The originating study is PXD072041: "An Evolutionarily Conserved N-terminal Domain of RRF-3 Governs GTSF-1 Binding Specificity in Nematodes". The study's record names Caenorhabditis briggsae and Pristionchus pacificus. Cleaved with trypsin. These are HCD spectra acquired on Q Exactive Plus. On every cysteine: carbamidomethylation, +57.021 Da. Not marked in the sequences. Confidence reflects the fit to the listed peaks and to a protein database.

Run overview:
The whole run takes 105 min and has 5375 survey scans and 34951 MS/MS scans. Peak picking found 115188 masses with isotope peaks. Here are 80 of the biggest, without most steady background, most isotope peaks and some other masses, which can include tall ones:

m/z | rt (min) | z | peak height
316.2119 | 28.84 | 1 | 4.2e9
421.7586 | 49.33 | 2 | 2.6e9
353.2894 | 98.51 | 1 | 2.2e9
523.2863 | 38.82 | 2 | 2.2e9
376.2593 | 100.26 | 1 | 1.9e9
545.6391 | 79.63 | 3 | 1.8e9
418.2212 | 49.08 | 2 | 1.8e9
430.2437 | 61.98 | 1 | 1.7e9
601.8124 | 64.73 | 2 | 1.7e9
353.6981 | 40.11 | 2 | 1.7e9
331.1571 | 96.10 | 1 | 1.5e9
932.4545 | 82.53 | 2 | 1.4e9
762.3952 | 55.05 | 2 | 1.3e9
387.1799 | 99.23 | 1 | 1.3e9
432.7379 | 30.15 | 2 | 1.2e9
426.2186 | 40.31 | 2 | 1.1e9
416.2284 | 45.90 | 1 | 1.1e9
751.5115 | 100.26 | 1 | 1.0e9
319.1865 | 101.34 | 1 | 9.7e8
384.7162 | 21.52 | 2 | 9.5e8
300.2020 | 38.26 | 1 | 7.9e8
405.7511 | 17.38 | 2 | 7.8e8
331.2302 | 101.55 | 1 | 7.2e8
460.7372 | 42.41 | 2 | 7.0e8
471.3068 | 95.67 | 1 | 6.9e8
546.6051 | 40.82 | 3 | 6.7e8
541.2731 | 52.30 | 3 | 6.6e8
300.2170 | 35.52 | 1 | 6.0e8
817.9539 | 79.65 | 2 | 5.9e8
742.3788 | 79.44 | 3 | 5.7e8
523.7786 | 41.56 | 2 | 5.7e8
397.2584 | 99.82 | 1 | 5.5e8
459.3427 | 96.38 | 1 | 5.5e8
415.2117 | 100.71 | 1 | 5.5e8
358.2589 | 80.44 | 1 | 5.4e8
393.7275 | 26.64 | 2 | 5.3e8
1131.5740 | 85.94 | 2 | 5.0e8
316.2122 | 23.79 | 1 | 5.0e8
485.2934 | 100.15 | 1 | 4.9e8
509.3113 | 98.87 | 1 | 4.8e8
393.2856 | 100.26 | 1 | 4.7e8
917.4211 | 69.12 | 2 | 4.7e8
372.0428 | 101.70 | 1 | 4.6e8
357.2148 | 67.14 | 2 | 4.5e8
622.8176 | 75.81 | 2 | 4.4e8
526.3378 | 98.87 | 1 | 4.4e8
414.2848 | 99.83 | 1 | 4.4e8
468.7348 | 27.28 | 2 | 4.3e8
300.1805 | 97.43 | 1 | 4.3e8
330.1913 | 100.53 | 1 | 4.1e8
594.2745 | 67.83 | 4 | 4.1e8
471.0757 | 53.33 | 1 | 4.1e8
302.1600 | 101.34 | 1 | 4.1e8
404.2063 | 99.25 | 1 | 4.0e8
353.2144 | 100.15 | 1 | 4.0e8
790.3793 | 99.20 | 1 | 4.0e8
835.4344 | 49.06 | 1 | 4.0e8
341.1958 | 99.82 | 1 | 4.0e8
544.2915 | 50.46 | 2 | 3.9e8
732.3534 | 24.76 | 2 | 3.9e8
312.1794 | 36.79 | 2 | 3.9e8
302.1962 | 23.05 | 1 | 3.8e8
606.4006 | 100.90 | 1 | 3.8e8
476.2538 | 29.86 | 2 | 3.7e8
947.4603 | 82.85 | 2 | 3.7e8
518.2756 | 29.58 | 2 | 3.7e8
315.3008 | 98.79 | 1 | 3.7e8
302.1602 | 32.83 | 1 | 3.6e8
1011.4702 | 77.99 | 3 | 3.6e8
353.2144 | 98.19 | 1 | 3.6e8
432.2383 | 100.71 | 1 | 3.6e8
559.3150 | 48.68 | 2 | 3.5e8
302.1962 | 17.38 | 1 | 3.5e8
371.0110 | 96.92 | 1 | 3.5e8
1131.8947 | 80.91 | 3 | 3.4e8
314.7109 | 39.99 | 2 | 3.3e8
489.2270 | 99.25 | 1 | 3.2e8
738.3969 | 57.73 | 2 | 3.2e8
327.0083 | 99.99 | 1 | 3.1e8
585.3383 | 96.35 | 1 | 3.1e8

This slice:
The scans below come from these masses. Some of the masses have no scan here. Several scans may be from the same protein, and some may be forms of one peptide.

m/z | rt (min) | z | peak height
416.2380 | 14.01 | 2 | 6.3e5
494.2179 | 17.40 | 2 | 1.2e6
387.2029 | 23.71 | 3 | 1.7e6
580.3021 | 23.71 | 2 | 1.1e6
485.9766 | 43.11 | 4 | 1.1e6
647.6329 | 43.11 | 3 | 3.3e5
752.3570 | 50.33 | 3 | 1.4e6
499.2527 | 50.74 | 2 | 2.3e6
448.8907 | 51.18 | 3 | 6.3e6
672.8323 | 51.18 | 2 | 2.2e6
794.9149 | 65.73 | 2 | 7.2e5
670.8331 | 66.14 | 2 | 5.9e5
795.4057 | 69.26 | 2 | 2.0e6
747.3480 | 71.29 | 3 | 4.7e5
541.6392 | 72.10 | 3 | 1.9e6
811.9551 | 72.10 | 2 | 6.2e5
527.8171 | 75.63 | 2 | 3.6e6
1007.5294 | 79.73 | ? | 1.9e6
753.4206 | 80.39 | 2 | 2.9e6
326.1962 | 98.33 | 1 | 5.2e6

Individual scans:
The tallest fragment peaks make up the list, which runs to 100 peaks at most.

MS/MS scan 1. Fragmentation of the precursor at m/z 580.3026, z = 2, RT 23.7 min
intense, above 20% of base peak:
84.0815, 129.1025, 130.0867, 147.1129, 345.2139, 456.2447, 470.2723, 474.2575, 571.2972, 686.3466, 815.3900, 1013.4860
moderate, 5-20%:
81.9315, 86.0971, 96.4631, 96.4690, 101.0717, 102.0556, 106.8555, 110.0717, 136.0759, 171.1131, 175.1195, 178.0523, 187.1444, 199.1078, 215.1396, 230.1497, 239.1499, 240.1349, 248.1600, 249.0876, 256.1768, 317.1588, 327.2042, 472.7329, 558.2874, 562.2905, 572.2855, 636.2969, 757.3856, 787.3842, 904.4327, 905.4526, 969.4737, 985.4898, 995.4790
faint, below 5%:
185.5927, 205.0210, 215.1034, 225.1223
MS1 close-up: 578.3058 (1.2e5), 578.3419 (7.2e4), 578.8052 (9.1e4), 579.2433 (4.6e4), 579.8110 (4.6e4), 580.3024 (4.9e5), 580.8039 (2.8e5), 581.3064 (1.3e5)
Interpretation: VRVDTDEPTK
Match probability: 99%
Assignments: 84.0815 is immonium K-NH3, 102.0556 is immonium E, 129.1025 is y1-H2O+, 130.0867 is y1-NH3+, 147.1129 is y1+, 171.1131 is int PT-CO, 199.1078 is int PT, 215.1034 is int VD, 230.1497 is y2-H2O+, 239.1499 is b2-NH3+, 248.1600 is y2+, 256.1768 is b2+, 327.2042 is y3-H2O+, 345.2139 is y3+, 456.2447 is y4-H2O+, 470.2723 is b4+, 474.2575 is y4+, 571.2972 is precursor-H2O++, 686.3466 is b6+, 815.3900 is b7+, 904.4327 is y8+, 985.4898 is a9+, 995.4790 is b9-H2O+, 1013.4860 is b9+

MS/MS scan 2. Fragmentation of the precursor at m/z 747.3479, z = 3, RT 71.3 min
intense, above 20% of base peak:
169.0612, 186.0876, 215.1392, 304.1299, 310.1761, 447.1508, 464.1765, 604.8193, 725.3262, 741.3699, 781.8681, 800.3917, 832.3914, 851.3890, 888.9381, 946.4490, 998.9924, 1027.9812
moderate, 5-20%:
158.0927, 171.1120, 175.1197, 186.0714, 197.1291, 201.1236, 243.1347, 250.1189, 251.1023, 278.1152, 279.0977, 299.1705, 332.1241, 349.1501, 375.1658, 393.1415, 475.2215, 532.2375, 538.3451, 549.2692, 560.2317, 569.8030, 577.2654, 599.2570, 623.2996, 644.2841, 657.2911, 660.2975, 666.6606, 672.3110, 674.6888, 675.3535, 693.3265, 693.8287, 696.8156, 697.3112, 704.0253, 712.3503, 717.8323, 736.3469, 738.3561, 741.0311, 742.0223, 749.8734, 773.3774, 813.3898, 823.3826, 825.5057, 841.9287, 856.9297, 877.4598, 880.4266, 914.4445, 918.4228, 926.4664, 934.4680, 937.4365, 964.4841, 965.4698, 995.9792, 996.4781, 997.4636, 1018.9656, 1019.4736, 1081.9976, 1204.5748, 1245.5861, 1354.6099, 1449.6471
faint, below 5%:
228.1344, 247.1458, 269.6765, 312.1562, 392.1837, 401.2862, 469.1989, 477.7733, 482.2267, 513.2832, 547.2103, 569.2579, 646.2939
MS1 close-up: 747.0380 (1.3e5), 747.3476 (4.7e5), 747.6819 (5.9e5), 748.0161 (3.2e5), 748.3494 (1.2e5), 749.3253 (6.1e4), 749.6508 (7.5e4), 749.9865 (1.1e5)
Interpretation: ANYDLTLGM[+15.9949]SGHLPNASGDYK
Match probability: 99%
Assignments: 158.0927 is a2+, 169.0612 is b2-NH3+, 171.1120 is int LG, 186.0876 is b2+, 197.1291 is int LT-H2O, 215.1392 is int LT, 250.1189 is int NY-CO, 251.1023 is int YD-CO, 278.1152 is int NY, 279.0977 is int YD, 310.1761 is y2+, 332.1241 is b3-NH3+, 349.1501 is b3+, 392.1837 is int YDL, 393.1415 is int NYD, 447.1508 is b4-NH3+, 464.1765 is b4+, 482.2267 is y4+, 549.2692 is a5+, 560.2317 is b5-NH3+, 569.2579 is y5+, 577.2654 is b5+, 623.2996 is y12++, 660.2975 is b6-H2O+, 693.3265 is y14-CH4SO++, 693.8287 is y14-CH4SO++ 13C, 696.8156 is y13++, 697.3112 is y13++ 13C, 725.3262 is y14++, 749.8734 is y15-CH4SO++, 773.3774 is b7-H2O+, 781.8681 is y15++, 800.3917 is y16-CH4SO++, 823.3826 is y16-H2O++, 832.3914 is y16++, 851.3890 is y8+, 856.9297 is y17-CH4SO++, 880.4266 is y17-NH3++, 888.9381 is y17++, 914.4445 is y18-CH4SO++, 937.4365 is y18-H2O++, 946.4490 is y18++, 964.4841 is y9+, 995.9792 is y19-CH4SO++, 996.4781 is y19-CH4SO++ 13C, 1018.9656 is y19-H2O++, 1019.4736 is y19-NH3++, 1027.9812 is y19++, 1245.5861 is y12+, 1449.6471 is y14+

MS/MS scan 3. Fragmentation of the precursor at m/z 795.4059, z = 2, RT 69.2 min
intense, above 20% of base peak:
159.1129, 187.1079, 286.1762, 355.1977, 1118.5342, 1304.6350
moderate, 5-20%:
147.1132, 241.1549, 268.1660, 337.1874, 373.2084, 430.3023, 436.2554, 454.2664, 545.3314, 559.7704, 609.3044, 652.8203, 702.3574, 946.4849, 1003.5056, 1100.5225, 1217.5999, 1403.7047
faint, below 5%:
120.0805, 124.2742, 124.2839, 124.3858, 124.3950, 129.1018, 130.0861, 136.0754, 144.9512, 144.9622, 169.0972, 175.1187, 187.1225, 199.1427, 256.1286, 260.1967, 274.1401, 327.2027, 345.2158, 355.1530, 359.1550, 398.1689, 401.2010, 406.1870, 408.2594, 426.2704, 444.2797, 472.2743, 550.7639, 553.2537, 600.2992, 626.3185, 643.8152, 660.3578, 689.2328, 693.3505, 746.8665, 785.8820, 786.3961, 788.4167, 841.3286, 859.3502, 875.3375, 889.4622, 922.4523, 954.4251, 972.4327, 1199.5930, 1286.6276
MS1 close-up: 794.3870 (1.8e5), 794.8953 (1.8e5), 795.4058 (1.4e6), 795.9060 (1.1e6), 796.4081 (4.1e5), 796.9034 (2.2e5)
Interpretation: SVVSVN[+0.9840]GGTQDDGLLK
Match probability: 99%
Assignments: 129.1018 is y1-H2O+, 130.0861 is y1-NH3+, 147.1132 is y1+, 159.1129 is a2+, 169.0972 is b2-H2O+, 187.1079 is b2+, 199.1427 is int VV, 260.1967 is y2+, 268.1660 is b3-H2O+, 286.1762 is b3+, 345.2158 is a4+, 355.1977 is b4-H2O+, 359.1550 is int SVN[+0.9840]G, 373.2084 is b4+, 401.2010 is int VSVN[+0.9840], 430.3023 is y4+, 444.2797 is a5+, 454.2664 is b5-H2O+, 472.2743 is b5+, 545.3314 is y5+, 550.7639 is y11-H2O++, 559.7704 is y11++, 600.2992 is y12-H2O++, 609.3044 is y12++, 626.3185 is b7-H2O+, 643.8152 is y13-H2O++, 652.8203 is y13++, 660.3578 is y6+, 693.3505 is y14-H2O++, 702.3574 is y14++, 786.3961 is precursor-H2O++, 788.4167 is y7+, 889.4622 is y8+, 946.4849 is y9+, 1003.5056 is y10+, 1100.5225 is y11-H2O+, 1118.5342 is y11+, 1199.5930 is y12-H2O+, 1217.5999 is y12+, 1286.6276 is y13-H2O+, 1304.6350 is y13+, 1403.7047 is y14+

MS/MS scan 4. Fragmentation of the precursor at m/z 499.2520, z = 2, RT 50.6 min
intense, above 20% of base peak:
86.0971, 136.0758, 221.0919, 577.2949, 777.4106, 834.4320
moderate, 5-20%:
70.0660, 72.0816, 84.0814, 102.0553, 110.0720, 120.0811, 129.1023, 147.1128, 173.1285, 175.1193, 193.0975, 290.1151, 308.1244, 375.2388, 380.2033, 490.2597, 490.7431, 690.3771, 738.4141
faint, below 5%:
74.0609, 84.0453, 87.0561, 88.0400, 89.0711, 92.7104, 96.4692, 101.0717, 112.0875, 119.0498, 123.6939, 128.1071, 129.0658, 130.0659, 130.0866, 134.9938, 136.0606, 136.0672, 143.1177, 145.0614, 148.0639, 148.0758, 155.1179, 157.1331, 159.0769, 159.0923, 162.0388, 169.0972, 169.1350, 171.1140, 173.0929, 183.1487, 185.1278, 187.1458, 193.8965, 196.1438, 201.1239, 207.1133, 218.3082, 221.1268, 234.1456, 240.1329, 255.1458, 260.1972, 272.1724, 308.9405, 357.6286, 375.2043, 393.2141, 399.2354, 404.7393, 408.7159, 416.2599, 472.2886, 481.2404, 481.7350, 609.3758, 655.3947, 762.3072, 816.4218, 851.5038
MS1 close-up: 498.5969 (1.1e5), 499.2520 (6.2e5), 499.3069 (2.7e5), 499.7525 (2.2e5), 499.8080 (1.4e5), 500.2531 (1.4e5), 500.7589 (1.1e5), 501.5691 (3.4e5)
Interpretation: YGSLSDSLR
Match probability: 99%
Assignments: 86.0971 is immonium L/I, 88.0400 is immonium D, 112.0875 is immonium R-NH3, 136.0758 is immonium Y, 145.0614 is int GS, 173.1285 is int SL-CO, 175.1193 is y1+, 193.0975 is a2+, 201.1239 is int SL, 221.0919 is b2+, 290.1151 is b3-H2O+, 308.1244 is b3+, 375.2388 is y3+, 380.2033 is y7-H2O++, 408.7159 is y8-H2O++, 490.2597 is y4+, 490.7431 is precursor-NH3++, 577.2949 is y5+, 690.3771 is y6+, 777.4106 is y7+, 816.4218 is y8-H2O+, 834.4320 is y8+

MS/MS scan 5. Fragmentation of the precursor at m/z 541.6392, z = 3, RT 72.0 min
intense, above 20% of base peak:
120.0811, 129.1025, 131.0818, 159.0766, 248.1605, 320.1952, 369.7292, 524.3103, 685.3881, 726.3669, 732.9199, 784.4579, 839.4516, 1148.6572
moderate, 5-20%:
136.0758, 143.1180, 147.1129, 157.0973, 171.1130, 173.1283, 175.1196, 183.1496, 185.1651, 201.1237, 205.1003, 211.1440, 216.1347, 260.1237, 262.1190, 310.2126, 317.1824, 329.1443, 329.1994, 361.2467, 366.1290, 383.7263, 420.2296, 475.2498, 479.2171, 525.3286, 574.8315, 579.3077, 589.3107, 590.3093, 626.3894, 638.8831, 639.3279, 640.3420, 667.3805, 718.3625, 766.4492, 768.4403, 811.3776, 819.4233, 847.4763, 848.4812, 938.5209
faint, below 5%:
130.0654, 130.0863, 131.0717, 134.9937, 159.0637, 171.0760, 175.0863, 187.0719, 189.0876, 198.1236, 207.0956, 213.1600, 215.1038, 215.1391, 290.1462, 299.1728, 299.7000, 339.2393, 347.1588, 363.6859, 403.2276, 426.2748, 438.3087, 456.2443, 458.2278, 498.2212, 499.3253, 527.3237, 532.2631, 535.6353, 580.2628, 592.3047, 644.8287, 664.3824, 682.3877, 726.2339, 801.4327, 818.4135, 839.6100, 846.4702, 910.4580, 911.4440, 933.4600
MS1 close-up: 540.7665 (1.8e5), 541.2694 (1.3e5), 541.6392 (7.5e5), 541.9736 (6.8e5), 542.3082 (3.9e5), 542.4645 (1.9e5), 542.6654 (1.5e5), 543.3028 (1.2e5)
Interpretation: SATSKPIVISDYLTK
Match probability: 99%
Assignments: 129.1025 is y1-H2O+, 130.0863 is y1-NH3+, 131.0818 is a2+, 136.0758 is immonium Y, 147.1129 is y1+, 159.0766 is b2+, 171.0760 is int TS-H2O, 173.1283 is int IS-CO, 183.1496 is int PI-CO, 185.1651 is int IV-CO, 189.0876 is int TS, 198.1236 is int SK-H2O, 201.1237 is int IS, 211.1440 is int PI, 213.1600 is int IV, 215.1391 is int LT, 216.1347 is int SK, 248.1605 is y2+, 260.1237 is b3+, 299.1728 is int TSK-H2O, 310.2126 is int PIV, 317.1824 is int TSK, 329.1443 is b4-H2O+, 339.2393 is int KPI, 347.1588 is b4+, 361.2467 is y3+, 363.6859 is y6++, 366.1290 is int SDY, 383.7263 is b8-H2O++, 420.2296 is y7++, 426.2748 is int SKPI, 438.3087 is int KPIV, 458.2278 is b5-NH3+, 475.2498 is b5+, 479.2171 is int ISDY, 524.3103 is y4+, 535.6353 is precursor-H2O+++, 574.8315 is y10++, 638.8831 is y11++, 667.3805 is b7-H2O+, 685.3881 is b7+, 726.3669 is y6+, 732.9199 is y13++, 766.4492 is b8-H2O+, 768.4403 is y14++, 784.4579 is b8+, 839.4516 is y7+, 938.5209 is y8+, 1148.6572 is y10+

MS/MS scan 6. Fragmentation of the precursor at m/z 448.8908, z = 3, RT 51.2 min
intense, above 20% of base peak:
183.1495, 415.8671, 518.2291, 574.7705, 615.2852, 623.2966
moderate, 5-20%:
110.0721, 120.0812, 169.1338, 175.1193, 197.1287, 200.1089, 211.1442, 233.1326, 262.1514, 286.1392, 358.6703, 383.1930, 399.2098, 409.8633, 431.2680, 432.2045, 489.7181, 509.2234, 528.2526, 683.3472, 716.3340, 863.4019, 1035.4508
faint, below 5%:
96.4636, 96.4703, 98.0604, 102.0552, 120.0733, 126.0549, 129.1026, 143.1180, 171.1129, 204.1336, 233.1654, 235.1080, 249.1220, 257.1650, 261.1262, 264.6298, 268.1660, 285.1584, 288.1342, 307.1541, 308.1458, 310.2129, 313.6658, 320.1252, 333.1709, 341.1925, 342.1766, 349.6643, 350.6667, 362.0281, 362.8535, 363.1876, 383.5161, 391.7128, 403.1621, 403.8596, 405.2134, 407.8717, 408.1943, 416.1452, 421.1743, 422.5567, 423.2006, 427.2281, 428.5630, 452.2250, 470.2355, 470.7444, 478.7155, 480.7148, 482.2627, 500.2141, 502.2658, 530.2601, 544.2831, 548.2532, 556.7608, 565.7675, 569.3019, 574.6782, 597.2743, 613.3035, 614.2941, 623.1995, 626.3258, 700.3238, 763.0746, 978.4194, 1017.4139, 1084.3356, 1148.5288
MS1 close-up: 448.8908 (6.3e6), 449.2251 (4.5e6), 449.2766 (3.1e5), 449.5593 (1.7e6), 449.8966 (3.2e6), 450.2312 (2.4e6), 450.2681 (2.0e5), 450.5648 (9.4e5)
Interpretation: VPLGDFTSEHSR
Match probability: 99%
Assignments: 102.0552 is immonium E, 110.0721 is immonium H, 120.0812 is immonium F, 143.1180 is int LG-CO, 169.1338 is a2+, 171.1129 is int LG, 175.1193 is y1+, 183.1495 is int PL-CO, 197.1287 is b2+, 200.1089 is y3++, 211.1442 is int PL, 249.1220 is int FT, 262.1514 is y2+, 264.6298 is y4++, 268.1660 is int PLG, 286.1392 is int LGD, 308.1458 is y5++, 310.2129 is b3+, 320.1252 is int GDF, 349.6643 is y6-H2O++, 358.6703 is y6++, 383.1930 is int PLGD, 383.5161 is y10+++, 399.2098 is y3+, 415.8671 is y11+++, 421.1743 is int GDFT, 423.2006 is y7-H2O++, 432.2045 is y7++, 480.7148 is y8-H2O++, 482.2627 is b5+, 489.7181 is y8++, 509.2234 is y9-H2O++, 518.2291 is y9++, 528.2526 is y4+, 530.2601 is int PLGDF, 565.7675 is y10-H2O++, 574.7705 is y10++, 597.2743 is y5-H2O+, 614.2941 is y11-H2O++, 615.2852 is y5+, 623.2966 is y11++, 716.3340 is y6+, 863.4019 is y7+, 1035.4508 is y9+, 1148.5288 is y10+

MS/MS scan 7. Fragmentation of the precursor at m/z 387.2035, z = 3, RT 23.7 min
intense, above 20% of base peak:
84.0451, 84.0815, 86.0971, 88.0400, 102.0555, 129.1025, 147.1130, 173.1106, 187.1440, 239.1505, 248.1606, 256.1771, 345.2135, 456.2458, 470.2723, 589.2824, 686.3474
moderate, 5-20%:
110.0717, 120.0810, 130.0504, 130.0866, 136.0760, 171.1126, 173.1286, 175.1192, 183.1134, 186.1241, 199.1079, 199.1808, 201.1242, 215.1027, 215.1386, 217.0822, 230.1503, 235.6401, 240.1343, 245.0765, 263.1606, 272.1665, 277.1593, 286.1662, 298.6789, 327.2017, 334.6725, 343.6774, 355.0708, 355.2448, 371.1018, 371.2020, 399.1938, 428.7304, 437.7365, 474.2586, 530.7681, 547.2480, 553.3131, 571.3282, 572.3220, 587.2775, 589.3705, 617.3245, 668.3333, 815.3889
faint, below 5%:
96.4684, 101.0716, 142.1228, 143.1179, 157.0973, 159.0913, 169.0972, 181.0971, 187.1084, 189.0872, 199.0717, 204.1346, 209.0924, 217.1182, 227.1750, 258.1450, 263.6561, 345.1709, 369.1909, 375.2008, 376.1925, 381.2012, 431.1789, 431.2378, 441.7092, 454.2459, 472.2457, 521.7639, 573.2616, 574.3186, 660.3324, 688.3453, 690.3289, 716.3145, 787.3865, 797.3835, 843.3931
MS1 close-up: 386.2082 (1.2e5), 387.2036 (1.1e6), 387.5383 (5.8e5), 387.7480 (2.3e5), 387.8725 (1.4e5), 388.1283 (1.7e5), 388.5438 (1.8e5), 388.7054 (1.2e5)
The same neutral mass as scan 1, at another charge and at about the same time. Recurring here: scan 1's b2+, b4+, b6+, b7+, y1+, y2+, y3+ and y4+.
Interpretation: VRVDTDEPTK
Match probability: 99%
Assignments: 84.0451 is immonium E-H2O, 84.0815 is immonium K-NH3, 88.0400 is immonium D, 102.0555 is immonium E, 120.0810 is b2-NH3++, 129.1025 is y1-H2O+, 130.0866 is y1-NH3+, 147.1130 is y1+, 171.1126 is int PT-CO, 173.1106 is y3++, 181.0971 is int PT-H2O, 187.1084 is int VD-CO, 189.0872 is int DT-CO, 199.0717 is int DT-H2O, 199.1079 is int PT, 215.1027 is int VD, 217.0822 is int DT, 230.1503 is y2-H2O+, 235.6401 is b4++, 239.1505 is b2-NH3+, 245.0765 is int DE, 248.1606 is y2+, 256.1771 is b2+, 277.1593 is b5-H2O++, 286.1662 is b5++, 327.2017 is y3-H2O+, 334.6725 is b6-H2O++, 343.6774 is b6++, 345.2135 is y3+, 355.2448 is b3+, 371.2020 is int RVD, 381.2012 is precursor-H2O+++, 399.1938 is b7-H2O++, 431.1789 is int VDTD, 456.2458 is y4-H2O+, 470.2723 is b4+, 474.2586 is y4+, 521.7639 is y9-H2O++, 530.7681 is y9++, 553.3131 is b5-H2O+, 589.2824 is y5+, 668.3333 is b6-H2O+, 686.3474 is b6+, 690.3289 is y6+, 797.3835 is b7-H2O+, 815.3889 is b7+

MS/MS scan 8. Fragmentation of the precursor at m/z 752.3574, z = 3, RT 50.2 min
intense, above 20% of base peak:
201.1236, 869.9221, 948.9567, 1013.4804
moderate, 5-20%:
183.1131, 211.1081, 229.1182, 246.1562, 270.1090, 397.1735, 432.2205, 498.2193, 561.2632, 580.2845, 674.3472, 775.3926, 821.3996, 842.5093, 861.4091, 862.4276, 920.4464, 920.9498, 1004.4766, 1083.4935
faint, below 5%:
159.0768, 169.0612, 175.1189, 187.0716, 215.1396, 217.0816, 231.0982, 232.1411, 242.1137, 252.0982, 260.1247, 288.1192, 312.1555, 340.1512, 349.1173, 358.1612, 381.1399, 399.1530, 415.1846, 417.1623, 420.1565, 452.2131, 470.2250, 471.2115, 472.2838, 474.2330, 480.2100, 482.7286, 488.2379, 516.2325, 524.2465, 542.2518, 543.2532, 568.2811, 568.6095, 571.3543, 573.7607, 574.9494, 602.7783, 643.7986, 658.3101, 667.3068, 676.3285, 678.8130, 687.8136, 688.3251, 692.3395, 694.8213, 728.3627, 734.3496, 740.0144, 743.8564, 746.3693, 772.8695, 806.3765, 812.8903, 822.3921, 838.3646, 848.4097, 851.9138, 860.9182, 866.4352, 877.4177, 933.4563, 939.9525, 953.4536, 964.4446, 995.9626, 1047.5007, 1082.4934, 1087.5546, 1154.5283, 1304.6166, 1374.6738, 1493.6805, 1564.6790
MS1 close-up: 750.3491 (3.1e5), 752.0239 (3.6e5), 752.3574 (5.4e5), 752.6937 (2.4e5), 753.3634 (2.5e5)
Interpretation: EVEGTPPRPEDNASTIEGEAR with an M+1 precursor
Match probability: 99%
Assignments: 159.0768 is int GT, 169.0612 is int EG-H2O, 175.1189 is y1+, 187.0716 is int EG, 201.1236 is a2+, 211.1081 is b2-H2O+, 215.1396 is int TI, 229.1182 is b2+, 242.1137 is int AST-H2O, 246.1562 is y2+, 260.1247 is int AST, 270.1090 is int EGT-H2O, 288.1192 is int EGT, 340.1512 is b3-H2O+, 358.1612 is b3+, 397.1735 is b4-H2O+, 415.1846 is b4+, 432.2205 is y4+, 488.2379 is a5+, 498.2193 is b5-H2O+, 516.2325 is b5+, 543.2532 is y5-H2O+, 561.2632 is y5+, 674.3472 is y6+, 687.8136 is b13-H2O++, 692.3395 is int PPRPED, 694.8213 is y13++, 772.8695 is y14++, 775.3926 is y7+, 812.8903 is y15-NH3++, 821.3996 is y15++, 860.9182 is y16-H2O++, 861.4091 is y16-NH3++, 862.4276 is y8+, 866.4352 is b8+, 869.9221 is y16++, 920.4464 is y17++, 920.9498 is y17++ 13C, 933.4563 is y9+, 939.9525 is y18-H2O++, 948.9567 is y18++, 995.9626 is b19-H2O++, 1004.4766 is y19-H2O++, 1013.4804 is y19++, 1047.5007 is y10+

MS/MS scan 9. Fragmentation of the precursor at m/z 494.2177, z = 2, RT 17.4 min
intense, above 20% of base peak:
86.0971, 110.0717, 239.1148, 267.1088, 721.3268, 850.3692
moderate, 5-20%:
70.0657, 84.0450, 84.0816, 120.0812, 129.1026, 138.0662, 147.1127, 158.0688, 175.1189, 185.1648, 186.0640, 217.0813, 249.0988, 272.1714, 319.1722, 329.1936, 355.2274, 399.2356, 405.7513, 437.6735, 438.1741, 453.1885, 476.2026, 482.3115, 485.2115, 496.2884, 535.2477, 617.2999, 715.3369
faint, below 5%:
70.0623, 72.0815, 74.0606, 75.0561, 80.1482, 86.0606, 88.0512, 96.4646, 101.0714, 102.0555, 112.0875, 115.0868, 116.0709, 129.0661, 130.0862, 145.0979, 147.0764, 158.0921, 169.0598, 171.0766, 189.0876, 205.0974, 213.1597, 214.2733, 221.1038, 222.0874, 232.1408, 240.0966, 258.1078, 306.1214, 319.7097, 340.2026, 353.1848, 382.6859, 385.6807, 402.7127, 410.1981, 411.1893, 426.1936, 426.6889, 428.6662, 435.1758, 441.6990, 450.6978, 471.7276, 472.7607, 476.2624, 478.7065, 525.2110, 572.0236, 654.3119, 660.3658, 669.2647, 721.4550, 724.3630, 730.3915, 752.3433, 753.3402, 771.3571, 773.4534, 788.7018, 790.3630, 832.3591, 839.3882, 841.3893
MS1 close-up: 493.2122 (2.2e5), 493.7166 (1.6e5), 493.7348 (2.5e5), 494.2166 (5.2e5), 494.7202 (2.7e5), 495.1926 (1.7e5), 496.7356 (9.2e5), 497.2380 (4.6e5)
Interpretation: HEWSESGR
Match probability: 99%
Assignments: 84.0450 is immonium E-H2O, 102.0555 is immonium E, 110.0717 is immonium H, 112.0875 is immonium R-NH3, 158.0921 is y1-NH3+, 175.1189 is y1+, 189.0876 is int SE-CO, 217.0813 is int SE, 232.1408 is y2+, 239.1148 is a2+, 249.0988 is b2-H2O+, 267.1088 is b2+, 319.1722 is y3+, 435.1758 is b3-H2O+, 453.1885 is b3+, 485.2115 is precursor-H2O++, 535.2477 is y5+, 669.2647 is b5+, 721.3268 is y6+, 832.3591 is y7-H2O+, 850.3692 is y7+

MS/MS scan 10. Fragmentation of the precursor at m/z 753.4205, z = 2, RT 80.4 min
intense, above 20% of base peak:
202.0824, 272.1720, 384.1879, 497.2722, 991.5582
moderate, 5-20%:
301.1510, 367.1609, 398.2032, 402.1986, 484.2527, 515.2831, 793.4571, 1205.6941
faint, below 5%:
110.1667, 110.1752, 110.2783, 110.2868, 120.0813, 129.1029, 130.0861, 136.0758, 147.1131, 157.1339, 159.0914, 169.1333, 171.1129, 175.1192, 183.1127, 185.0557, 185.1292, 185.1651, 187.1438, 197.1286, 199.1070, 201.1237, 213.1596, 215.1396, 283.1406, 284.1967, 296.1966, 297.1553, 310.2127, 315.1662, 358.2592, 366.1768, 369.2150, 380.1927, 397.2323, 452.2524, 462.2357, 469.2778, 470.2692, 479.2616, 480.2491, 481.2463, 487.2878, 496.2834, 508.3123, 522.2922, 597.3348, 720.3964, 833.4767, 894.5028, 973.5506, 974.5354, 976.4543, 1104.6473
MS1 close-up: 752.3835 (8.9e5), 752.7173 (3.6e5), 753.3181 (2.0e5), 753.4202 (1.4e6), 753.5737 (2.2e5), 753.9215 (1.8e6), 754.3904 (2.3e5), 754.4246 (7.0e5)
Interpretation: SNVTIPTPVIPDPR
Match probability: 99%
Assignments: 169.1333 is int PV-CO, 171.1129 is int PT-CO, 175.1192 is y1+, 183.1127 is int VT-H2O, 185.0557 is b2-NH3+, 185.1651 is int VI-CO, 187.1438 is int TI-CO, 197.1286 is int PV, 199.1070 is int PT, 201.1237 is int VT, 202.0824 is b2+, 213.1596 is int VI, 215.1396 is int TI, 272.1720 is y2+, 283.1406 is b3-H2O+, 297.1553 is int NVT-H2O, 301.1510 is b3+, 310.2127 is int PVI, 315.1662 is int NVT, 384.1879 is b4-H2O+, 397.2323 is y7++, 402.1986 is b4+, 484.2527 is y4+, 487.2878 is a5+, 496.2834 is y9++, 497.2722 is b5-H2O+, 508.3123 is int PTPVI, 515.2831 is b5+, 522.2922 is int PVIPD, 597.3348 is y5+, 793.4571 is y7+, 894.5028 is y8+, 973.5506 is y9-H2O+, 974.5354 is y9-NH3+, 991.5582 is y9+, 1104.6473 is y10+, 1205.6941 is y11+

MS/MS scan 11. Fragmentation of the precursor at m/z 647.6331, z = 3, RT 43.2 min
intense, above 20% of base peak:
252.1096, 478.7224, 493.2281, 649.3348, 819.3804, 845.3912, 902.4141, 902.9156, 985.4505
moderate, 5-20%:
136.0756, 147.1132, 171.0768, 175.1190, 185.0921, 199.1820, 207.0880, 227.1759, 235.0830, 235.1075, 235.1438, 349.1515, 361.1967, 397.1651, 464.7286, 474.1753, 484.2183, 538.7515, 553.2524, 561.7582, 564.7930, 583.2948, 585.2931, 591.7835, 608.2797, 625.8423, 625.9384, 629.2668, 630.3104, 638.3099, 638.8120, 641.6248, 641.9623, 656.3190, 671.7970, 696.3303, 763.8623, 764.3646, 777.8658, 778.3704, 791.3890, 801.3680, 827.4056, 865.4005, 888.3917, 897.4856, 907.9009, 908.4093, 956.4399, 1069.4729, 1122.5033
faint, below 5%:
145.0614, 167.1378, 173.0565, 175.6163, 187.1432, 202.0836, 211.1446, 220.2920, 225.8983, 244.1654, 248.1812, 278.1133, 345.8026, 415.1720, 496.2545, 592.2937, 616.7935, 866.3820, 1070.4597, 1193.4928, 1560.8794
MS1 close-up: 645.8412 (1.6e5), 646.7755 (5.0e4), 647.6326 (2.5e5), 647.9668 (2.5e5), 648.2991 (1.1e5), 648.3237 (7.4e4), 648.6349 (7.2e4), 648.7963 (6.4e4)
Interpretation: HNYAIGYHPSSESHWR
Match probability: 99%
Assignments: 136.0756 is immonium Y, 175.1190 is y1+, 185.0921 is int PS, 235.0830 is b2-NH3+, 235.1075 is int YA, 252.1096 is b2+, 278.1133 is int NY, 349.1515 is y5-NH3++, 361.1967 is y2+, 397.1651 is b3-H2O+, 415.1720 is b3+, 478.7224 is b8++, 484.2183 is y8-H2O++, 493.2281 is y8++, 561.7582 is y9++, 585.2931 is y4+, 638.3099 is b6-H2O+, 641.6248 is precursor-H2O+++, 641.9623 is precursor-NH3+++, 656.3190 is b6+, 671.7970 is y11++, 696.3303 is y5-H2O+, 763.8623 is y13++, 764.3646 is y13++ 13C, 791.3890 is a7+, 801.3680 is y6+, 819.3804 is b7+, 845.3912 is y14++, 888.3917 is y7+, 902.4141 is y15++, 902.9156 is y15++ 13C, 956.4399 is b8+, 985.4505 is y8+, 1122.5033 is y9+

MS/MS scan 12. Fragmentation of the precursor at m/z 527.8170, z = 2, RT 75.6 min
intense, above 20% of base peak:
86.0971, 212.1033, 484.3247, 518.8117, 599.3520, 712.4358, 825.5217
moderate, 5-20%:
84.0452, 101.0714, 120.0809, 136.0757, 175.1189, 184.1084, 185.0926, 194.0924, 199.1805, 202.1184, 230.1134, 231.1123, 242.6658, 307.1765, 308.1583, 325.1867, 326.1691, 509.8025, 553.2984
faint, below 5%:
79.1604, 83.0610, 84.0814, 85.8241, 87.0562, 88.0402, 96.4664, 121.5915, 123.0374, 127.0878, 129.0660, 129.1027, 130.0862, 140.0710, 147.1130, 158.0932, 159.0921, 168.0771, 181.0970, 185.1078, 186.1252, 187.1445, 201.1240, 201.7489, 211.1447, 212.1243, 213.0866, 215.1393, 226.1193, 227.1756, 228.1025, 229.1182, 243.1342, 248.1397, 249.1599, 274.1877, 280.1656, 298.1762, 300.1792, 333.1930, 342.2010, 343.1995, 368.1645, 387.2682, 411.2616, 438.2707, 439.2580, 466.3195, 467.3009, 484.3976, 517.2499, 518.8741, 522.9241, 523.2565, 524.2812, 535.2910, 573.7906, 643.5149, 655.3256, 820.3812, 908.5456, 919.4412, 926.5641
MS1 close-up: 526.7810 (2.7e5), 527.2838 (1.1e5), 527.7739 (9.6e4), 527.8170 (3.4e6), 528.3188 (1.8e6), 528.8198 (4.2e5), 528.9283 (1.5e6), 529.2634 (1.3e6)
Interpretation: QTIIDPLVR
Match probability: 99%
Assignments: 84.0452 is immonium Q-NH3, 86.0971 is immonium L/I, 88.0402 is immonium D, 101.0714 is a1+, 158.0932 is y1-NH3+, 175.1189 is y1+, 187.1445 is int TI-CO, 199.1805 is int II-CO, 201.1240 is int ID-CO, 202.1184 is a2+, 211.1447 is int PL, 212.1033 is b2-H2O+, 213.0866 is b2-NH3+, 215.1393 is int TI, 227.1756 is int II, 229.1182 is int ID, 230.1134 is b2+, 242.6658 is y4++, 274.1877 is y2+, 300.1792 is y5++, 325.1867 is b3-H2O+, 326.1691 is b3-NH3+, 342.2010 is int IID, 343.1995 is b3+, 387.2682 is y3+, 438.2707 is b4-H2O+, 439.2580 is b4-NH3+, 467.3009 is y4-NH3+, 484.3247 is y4+, 518.8117 is precursor-H2O++, 553.2984 is b5-H2O+, 599.3520 is y5+, 712.4358 is y6+, 825.5217 is y7+, 926.5641 is y8+

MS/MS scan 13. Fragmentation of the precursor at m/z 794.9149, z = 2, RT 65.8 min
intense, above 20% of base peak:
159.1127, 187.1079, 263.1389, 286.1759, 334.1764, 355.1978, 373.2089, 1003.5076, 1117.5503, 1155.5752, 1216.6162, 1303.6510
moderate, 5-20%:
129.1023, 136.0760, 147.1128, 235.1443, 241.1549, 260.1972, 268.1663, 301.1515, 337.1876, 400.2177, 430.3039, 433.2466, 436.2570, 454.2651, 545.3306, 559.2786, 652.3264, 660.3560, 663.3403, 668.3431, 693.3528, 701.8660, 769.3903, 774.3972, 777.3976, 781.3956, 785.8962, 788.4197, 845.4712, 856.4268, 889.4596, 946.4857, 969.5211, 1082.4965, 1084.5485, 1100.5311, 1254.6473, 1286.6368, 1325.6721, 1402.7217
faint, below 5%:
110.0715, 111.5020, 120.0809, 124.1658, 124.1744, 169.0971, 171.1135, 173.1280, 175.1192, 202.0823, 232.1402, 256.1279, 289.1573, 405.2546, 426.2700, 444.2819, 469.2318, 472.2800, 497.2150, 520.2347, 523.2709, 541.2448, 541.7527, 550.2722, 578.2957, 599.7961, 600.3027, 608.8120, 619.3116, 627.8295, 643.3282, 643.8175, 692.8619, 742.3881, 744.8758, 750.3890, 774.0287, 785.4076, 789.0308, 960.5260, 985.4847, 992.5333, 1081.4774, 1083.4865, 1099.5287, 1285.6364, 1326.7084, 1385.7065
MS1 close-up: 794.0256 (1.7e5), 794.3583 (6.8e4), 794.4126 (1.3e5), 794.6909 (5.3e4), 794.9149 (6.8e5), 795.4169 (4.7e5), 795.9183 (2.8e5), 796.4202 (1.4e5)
Compared with scan 3, the neutral mass is about 0.98 Da lighter. Recurring here: that scan's y2+, y4+, y5+, y6+, y7+, y8+, y9+ and y10+. Shifted by that mass, divided by the ion's charge: scan 3's y11+ to 1117.5503, y11++ to 559.2786, y12+ to 1216.6162, y12++ to 608.8120, y13+ to 1303.6510.
Interpretation: SVVSVNGGTQDDGLLK
Match probability: 99%
Assignments: 129.1023 is y1-H2O+, 147.1128 is y1+, 159.1127 is a2+, 169.0971 is b2-H2O+, 171.1135 is int GL, 187.1079 is b2+, 260.1972 is y2+, 268.1663 is b3-H2O+, 286.1759 is b3+, 301.1515 is int SVN, 355.1978 is b4-H2O+, 373.2089 is b4+, 400.2177 is int VSVN, 430.3039 is y4+, 444.2819 is a5+, 454.2651 is b5-H2O+, 472.2800 is b5+, 545.3306 is y5+, 550.2722 is y11-H2O++, 559.2786 is y11++, 600.3027 is y12-NH3++, 608.8120 is y12++, 643.8175 is y13-NH3++, 652.3264 is y13++, 660.3560 is y6+, 692.8619 is y14-H2O++, 693.3528 is y14-NH3++, 701.8660 is y14++, 742.3881 is y15-H2O++, 788.4197 is y7+, 889.4596 is y8+, 946.4857 is y9+, 1003.5076 is y10+, 1099.5287 is y11-H2O+, 1100.5311 is y11-NH3+, 1117.5503 is y11+, 1216.6162 is y12+, 1285.6364 is y13-H2O+, 1286.6368 is y13-NH3+, 1303.6510 is y13+, 1385.7065 is y14-NH3+, 1402.7217 is y14+

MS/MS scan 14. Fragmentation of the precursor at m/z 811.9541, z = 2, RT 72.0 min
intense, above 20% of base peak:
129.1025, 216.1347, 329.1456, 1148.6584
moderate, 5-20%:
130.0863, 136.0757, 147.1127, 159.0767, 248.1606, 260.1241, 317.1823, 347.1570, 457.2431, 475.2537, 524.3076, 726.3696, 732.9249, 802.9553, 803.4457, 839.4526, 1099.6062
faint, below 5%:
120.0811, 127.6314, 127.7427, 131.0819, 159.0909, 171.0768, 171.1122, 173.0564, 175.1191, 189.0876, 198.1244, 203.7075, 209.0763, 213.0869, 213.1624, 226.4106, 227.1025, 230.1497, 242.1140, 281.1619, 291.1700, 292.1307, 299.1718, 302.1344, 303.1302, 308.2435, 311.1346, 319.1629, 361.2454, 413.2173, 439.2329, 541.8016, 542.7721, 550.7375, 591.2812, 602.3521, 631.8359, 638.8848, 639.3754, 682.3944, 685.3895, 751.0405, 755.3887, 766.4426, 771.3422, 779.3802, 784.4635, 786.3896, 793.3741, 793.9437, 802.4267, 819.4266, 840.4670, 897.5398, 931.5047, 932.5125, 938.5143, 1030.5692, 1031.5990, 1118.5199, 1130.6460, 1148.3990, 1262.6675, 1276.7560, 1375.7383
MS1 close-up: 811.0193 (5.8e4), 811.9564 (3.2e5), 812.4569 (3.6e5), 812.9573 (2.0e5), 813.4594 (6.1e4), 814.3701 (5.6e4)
Same neutral mass as scan 5, in a different charge state and at about the same time. Recurring here: scan 5's y3+, y4+, y6+, y7+, y8+, y10+, y11++ and y13++.
Interpretation: SATSKPIVISDYLTK
Match probability: 99%
Assignments: 129.1025 is y1-H2O+, 130.0863 is y1-NH3+, 131.0819 is a2+, 136.0757 is immonium Y, 147.1127 is y1+, 159.0767 is b2+, 171.0768 is int TS-H2O, 189.0876 is int TS, 198.1244 is int SK-H2O, 213.1624 is int IV, 216.1347 is int SK, 230.1497 is y2-H2O+, 242.1140 is b3-H2O+, 248.1606 is y2+, 260.1241 is b3+, 299.1718 is int TSK-H2O, 317.1823 is int TSK, 319.1629 is a4+, 329.1456 is b4-H2O+, 347.1570 is b4+, 361.2454 is y3+, 457.2431 is b5-H2O+, 475.2537 is b5+, 524.3076 is y4+, 631.8359 is b12++, 638.8848 is y11++, 682.3944 is y12++, 685.3895 is b7+, 726.3696 is y6+, 732.9249 is y13++, 766.4426 is b8-H2O+, 784.4635 is b8+, 802.9553 is precursor-H2O++, 803.4457 is precursor-NH3++, 839.4526 is y7+, 897.5398 is b9+, 938.5143 is y8+, 1099.6062 is b11+, 1130.6460 is y10-H2O+, 1148.6584 is y10+, 1262.6675 is b12+, 1276.7560 is y11+, 1375.7383 is b13+

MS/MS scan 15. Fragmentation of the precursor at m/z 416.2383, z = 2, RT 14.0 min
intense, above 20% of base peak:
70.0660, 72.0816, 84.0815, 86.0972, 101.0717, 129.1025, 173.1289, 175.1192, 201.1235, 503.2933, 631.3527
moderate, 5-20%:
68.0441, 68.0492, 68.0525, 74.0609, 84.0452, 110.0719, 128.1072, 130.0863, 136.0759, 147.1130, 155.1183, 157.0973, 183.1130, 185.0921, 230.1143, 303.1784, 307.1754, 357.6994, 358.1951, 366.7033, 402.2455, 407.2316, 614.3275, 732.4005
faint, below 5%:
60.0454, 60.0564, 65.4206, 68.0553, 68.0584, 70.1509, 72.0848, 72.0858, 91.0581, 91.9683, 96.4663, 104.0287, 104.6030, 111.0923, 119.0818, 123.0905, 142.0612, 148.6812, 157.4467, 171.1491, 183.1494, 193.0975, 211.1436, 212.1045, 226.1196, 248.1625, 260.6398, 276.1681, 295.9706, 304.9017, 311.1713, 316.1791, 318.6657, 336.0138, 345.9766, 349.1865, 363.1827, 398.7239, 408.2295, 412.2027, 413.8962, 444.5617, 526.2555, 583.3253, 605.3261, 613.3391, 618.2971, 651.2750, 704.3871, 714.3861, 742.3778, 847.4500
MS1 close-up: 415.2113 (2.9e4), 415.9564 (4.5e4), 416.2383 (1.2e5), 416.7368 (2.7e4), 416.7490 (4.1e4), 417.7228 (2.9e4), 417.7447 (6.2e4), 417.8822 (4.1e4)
Interpretation: VTQTVQR
Match probability: 99%
Assignments: 72.0816 is immonium V, 74.0609 is immonium T, 84.0452 is immonium Q-NH3, 101.0717 is immonium Q, 173.1289 is a2+, 175.1192 is y1+, 183.1130 is b2-H2O+, 201.1235 is b2+, 212.1045 is int TQ-H2O, 230.1143 is int TQ, 303.1784 is y2+, 307.1754 is y5-H2O++, 311.1713 is b3-H2O+, 316.1791 is y5++, 357.6994 is y6-H2O++, 366.7033 is y6++, 402.2455 is y3+, 407.2316 is precursor-H2O++, 503.2933 is y4+, 613.3391 is y5-H2O+, 614.3275 is y5-NH3+, 631.3527 is y5+, 714.3861 is y6-H2O+, 732.4005 is y6+

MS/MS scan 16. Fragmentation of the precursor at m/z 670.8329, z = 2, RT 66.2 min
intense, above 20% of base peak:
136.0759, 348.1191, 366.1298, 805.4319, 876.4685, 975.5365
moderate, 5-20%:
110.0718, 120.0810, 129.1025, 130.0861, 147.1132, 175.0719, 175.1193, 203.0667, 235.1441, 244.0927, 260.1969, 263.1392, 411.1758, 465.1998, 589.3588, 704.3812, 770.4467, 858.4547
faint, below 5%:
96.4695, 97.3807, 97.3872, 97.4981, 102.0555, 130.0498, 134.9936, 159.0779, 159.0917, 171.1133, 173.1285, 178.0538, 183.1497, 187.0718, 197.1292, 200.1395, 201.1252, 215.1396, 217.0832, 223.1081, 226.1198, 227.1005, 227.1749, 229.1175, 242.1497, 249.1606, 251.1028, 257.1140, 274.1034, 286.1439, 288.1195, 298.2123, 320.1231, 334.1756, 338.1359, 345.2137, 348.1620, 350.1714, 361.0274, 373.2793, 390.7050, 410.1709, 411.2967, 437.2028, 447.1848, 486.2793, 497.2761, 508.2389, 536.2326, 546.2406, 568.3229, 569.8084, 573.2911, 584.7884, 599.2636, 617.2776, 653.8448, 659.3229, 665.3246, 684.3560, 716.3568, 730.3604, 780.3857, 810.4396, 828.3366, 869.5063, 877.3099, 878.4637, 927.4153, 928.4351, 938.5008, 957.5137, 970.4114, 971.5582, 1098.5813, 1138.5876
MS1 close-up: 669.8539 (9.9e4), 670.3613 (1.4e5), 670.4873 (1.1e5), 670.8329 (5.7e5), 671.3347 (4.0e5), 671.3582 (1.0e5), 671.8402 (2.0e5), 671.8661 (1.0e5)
Interpretation: DSYVATDSELIK
Match probability: 99%
Assignments: 102.0555 is immonium E, 129.1025 is y1-H2O+, 130.0861 is y1-NH3+, 136.0759 is immonium Y, 147.1132 is y1+, 171.1133 is int VA, 175.0719 is a2+, 203.0667 is b2+, 217.0832 is int TD, 223.1081 is int SY-CO, 227.1749 is int LI, 235.1441 is int YV-CO, 251.1028 is int SY, 260.1969 is y2+, 263.1392 is int YV, 288.1195 is int ATD, 334.1756 is int YVA, 338.1359 is a3+, 348.1191 is b3-H2O+, 350.1714 is int SYV, 366.1298 is b3+, 373.2793 is y3+, 437.2028 is a4+, 447.1848 is b4-H2O+, 465.1998 is b4+, 508.2389 is a5+, 536.2326 is b5+, 569.8084 is y10++, 589.3588 is y5+, 704.3812 is y6+, 805.4319 is y7+, 858.4547 is y8-H2O+, 876.4685 is y8+, 957.5137 is y9-H2O+, 975.5365 is y9+, 1138.5876 is y10+

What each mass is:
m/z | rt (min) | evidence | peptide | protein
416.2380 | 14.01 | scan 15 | VTQTVQR | Pat-12 (A0A2A6C955)
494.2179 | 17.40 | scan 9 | HEWSESGR | Pat-12 (A0A2A6C955)
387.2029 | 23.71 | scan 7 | VRVDTDEPTK | Pat-12 (A0A2A6C955)
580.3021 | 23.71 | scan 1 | VRVDTDEPTK | Pat-12 (A0A2A6C955)
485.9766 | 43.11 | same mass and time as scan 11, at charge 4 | HNYAIGYHPSSESHWR | Pat-12 (A0A2A6C955)
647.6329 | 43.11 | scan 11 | HNYAIGYHPSSESHWR | Pat-12 (A0A2A6C955)
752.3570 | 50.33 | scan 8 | EVEGTPPRPEDNASTIEGEAR with an M+1 precursor | Pat-12 (A0A2A6C955)
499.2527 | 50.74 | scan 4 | YGSLSDSLR | Pat-12 (A0A2A6C955)
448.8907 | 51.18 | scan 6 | VPLGDFTSEHSR | Pat-12 (A0A2A6C955)
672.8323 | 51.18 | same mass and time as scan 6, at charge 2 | VPLGDFTSEHSR | Pat-12 (A0A2A6C955)
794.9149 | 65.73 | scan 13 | SVVSVNGGTQDDGLLK | Pat-12 (A0A2A6C955)
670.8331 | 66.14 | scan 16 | DSYVATDSELIK | Pat-12 (A0A2A6C955)
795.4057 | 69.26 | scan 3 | SVVSVN[+0.9840]GGTQDDGLLK | Pat-12 (A0A2A6C955)
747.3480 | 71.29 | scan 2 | ANYDLTLGM[+15.9949]SGHLPNASGDYK | Pat-12 (A0A2A6C955)
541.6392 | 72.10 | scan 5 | SATSKPIVISDYLTK | Pat-12 (A0A2A6C955)
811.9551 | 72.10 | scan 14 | SATSKPIVISDYLTK | Pat-12 (A0A2A6C955)
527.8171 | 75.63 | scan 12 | QTIIDPLVR | Pat-12 (A0A2A6C955)
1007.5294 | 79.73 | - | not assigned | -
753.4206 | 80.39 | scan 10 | SNVTIPTPVIPDPR | Pat-12 (A0A2A6C955)
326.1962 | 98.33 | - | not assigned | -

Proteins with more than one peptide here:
- Scans 1, 2, 3, 4, 5, 6, 7, 8, 9, 10, 11, 12, 13, 14, 15 and 16: 13 peptides of Pat-12 (WBGene00107396, A0A2A6C955, Pristionchus pacificus). These scans cover residues 59-79, 97-117, 127-161, 176-190, 1266-1277, 1335-1360, 1400-1406, 1432-1439, 1495-1510 and 1531-1539 of its 1713 residues.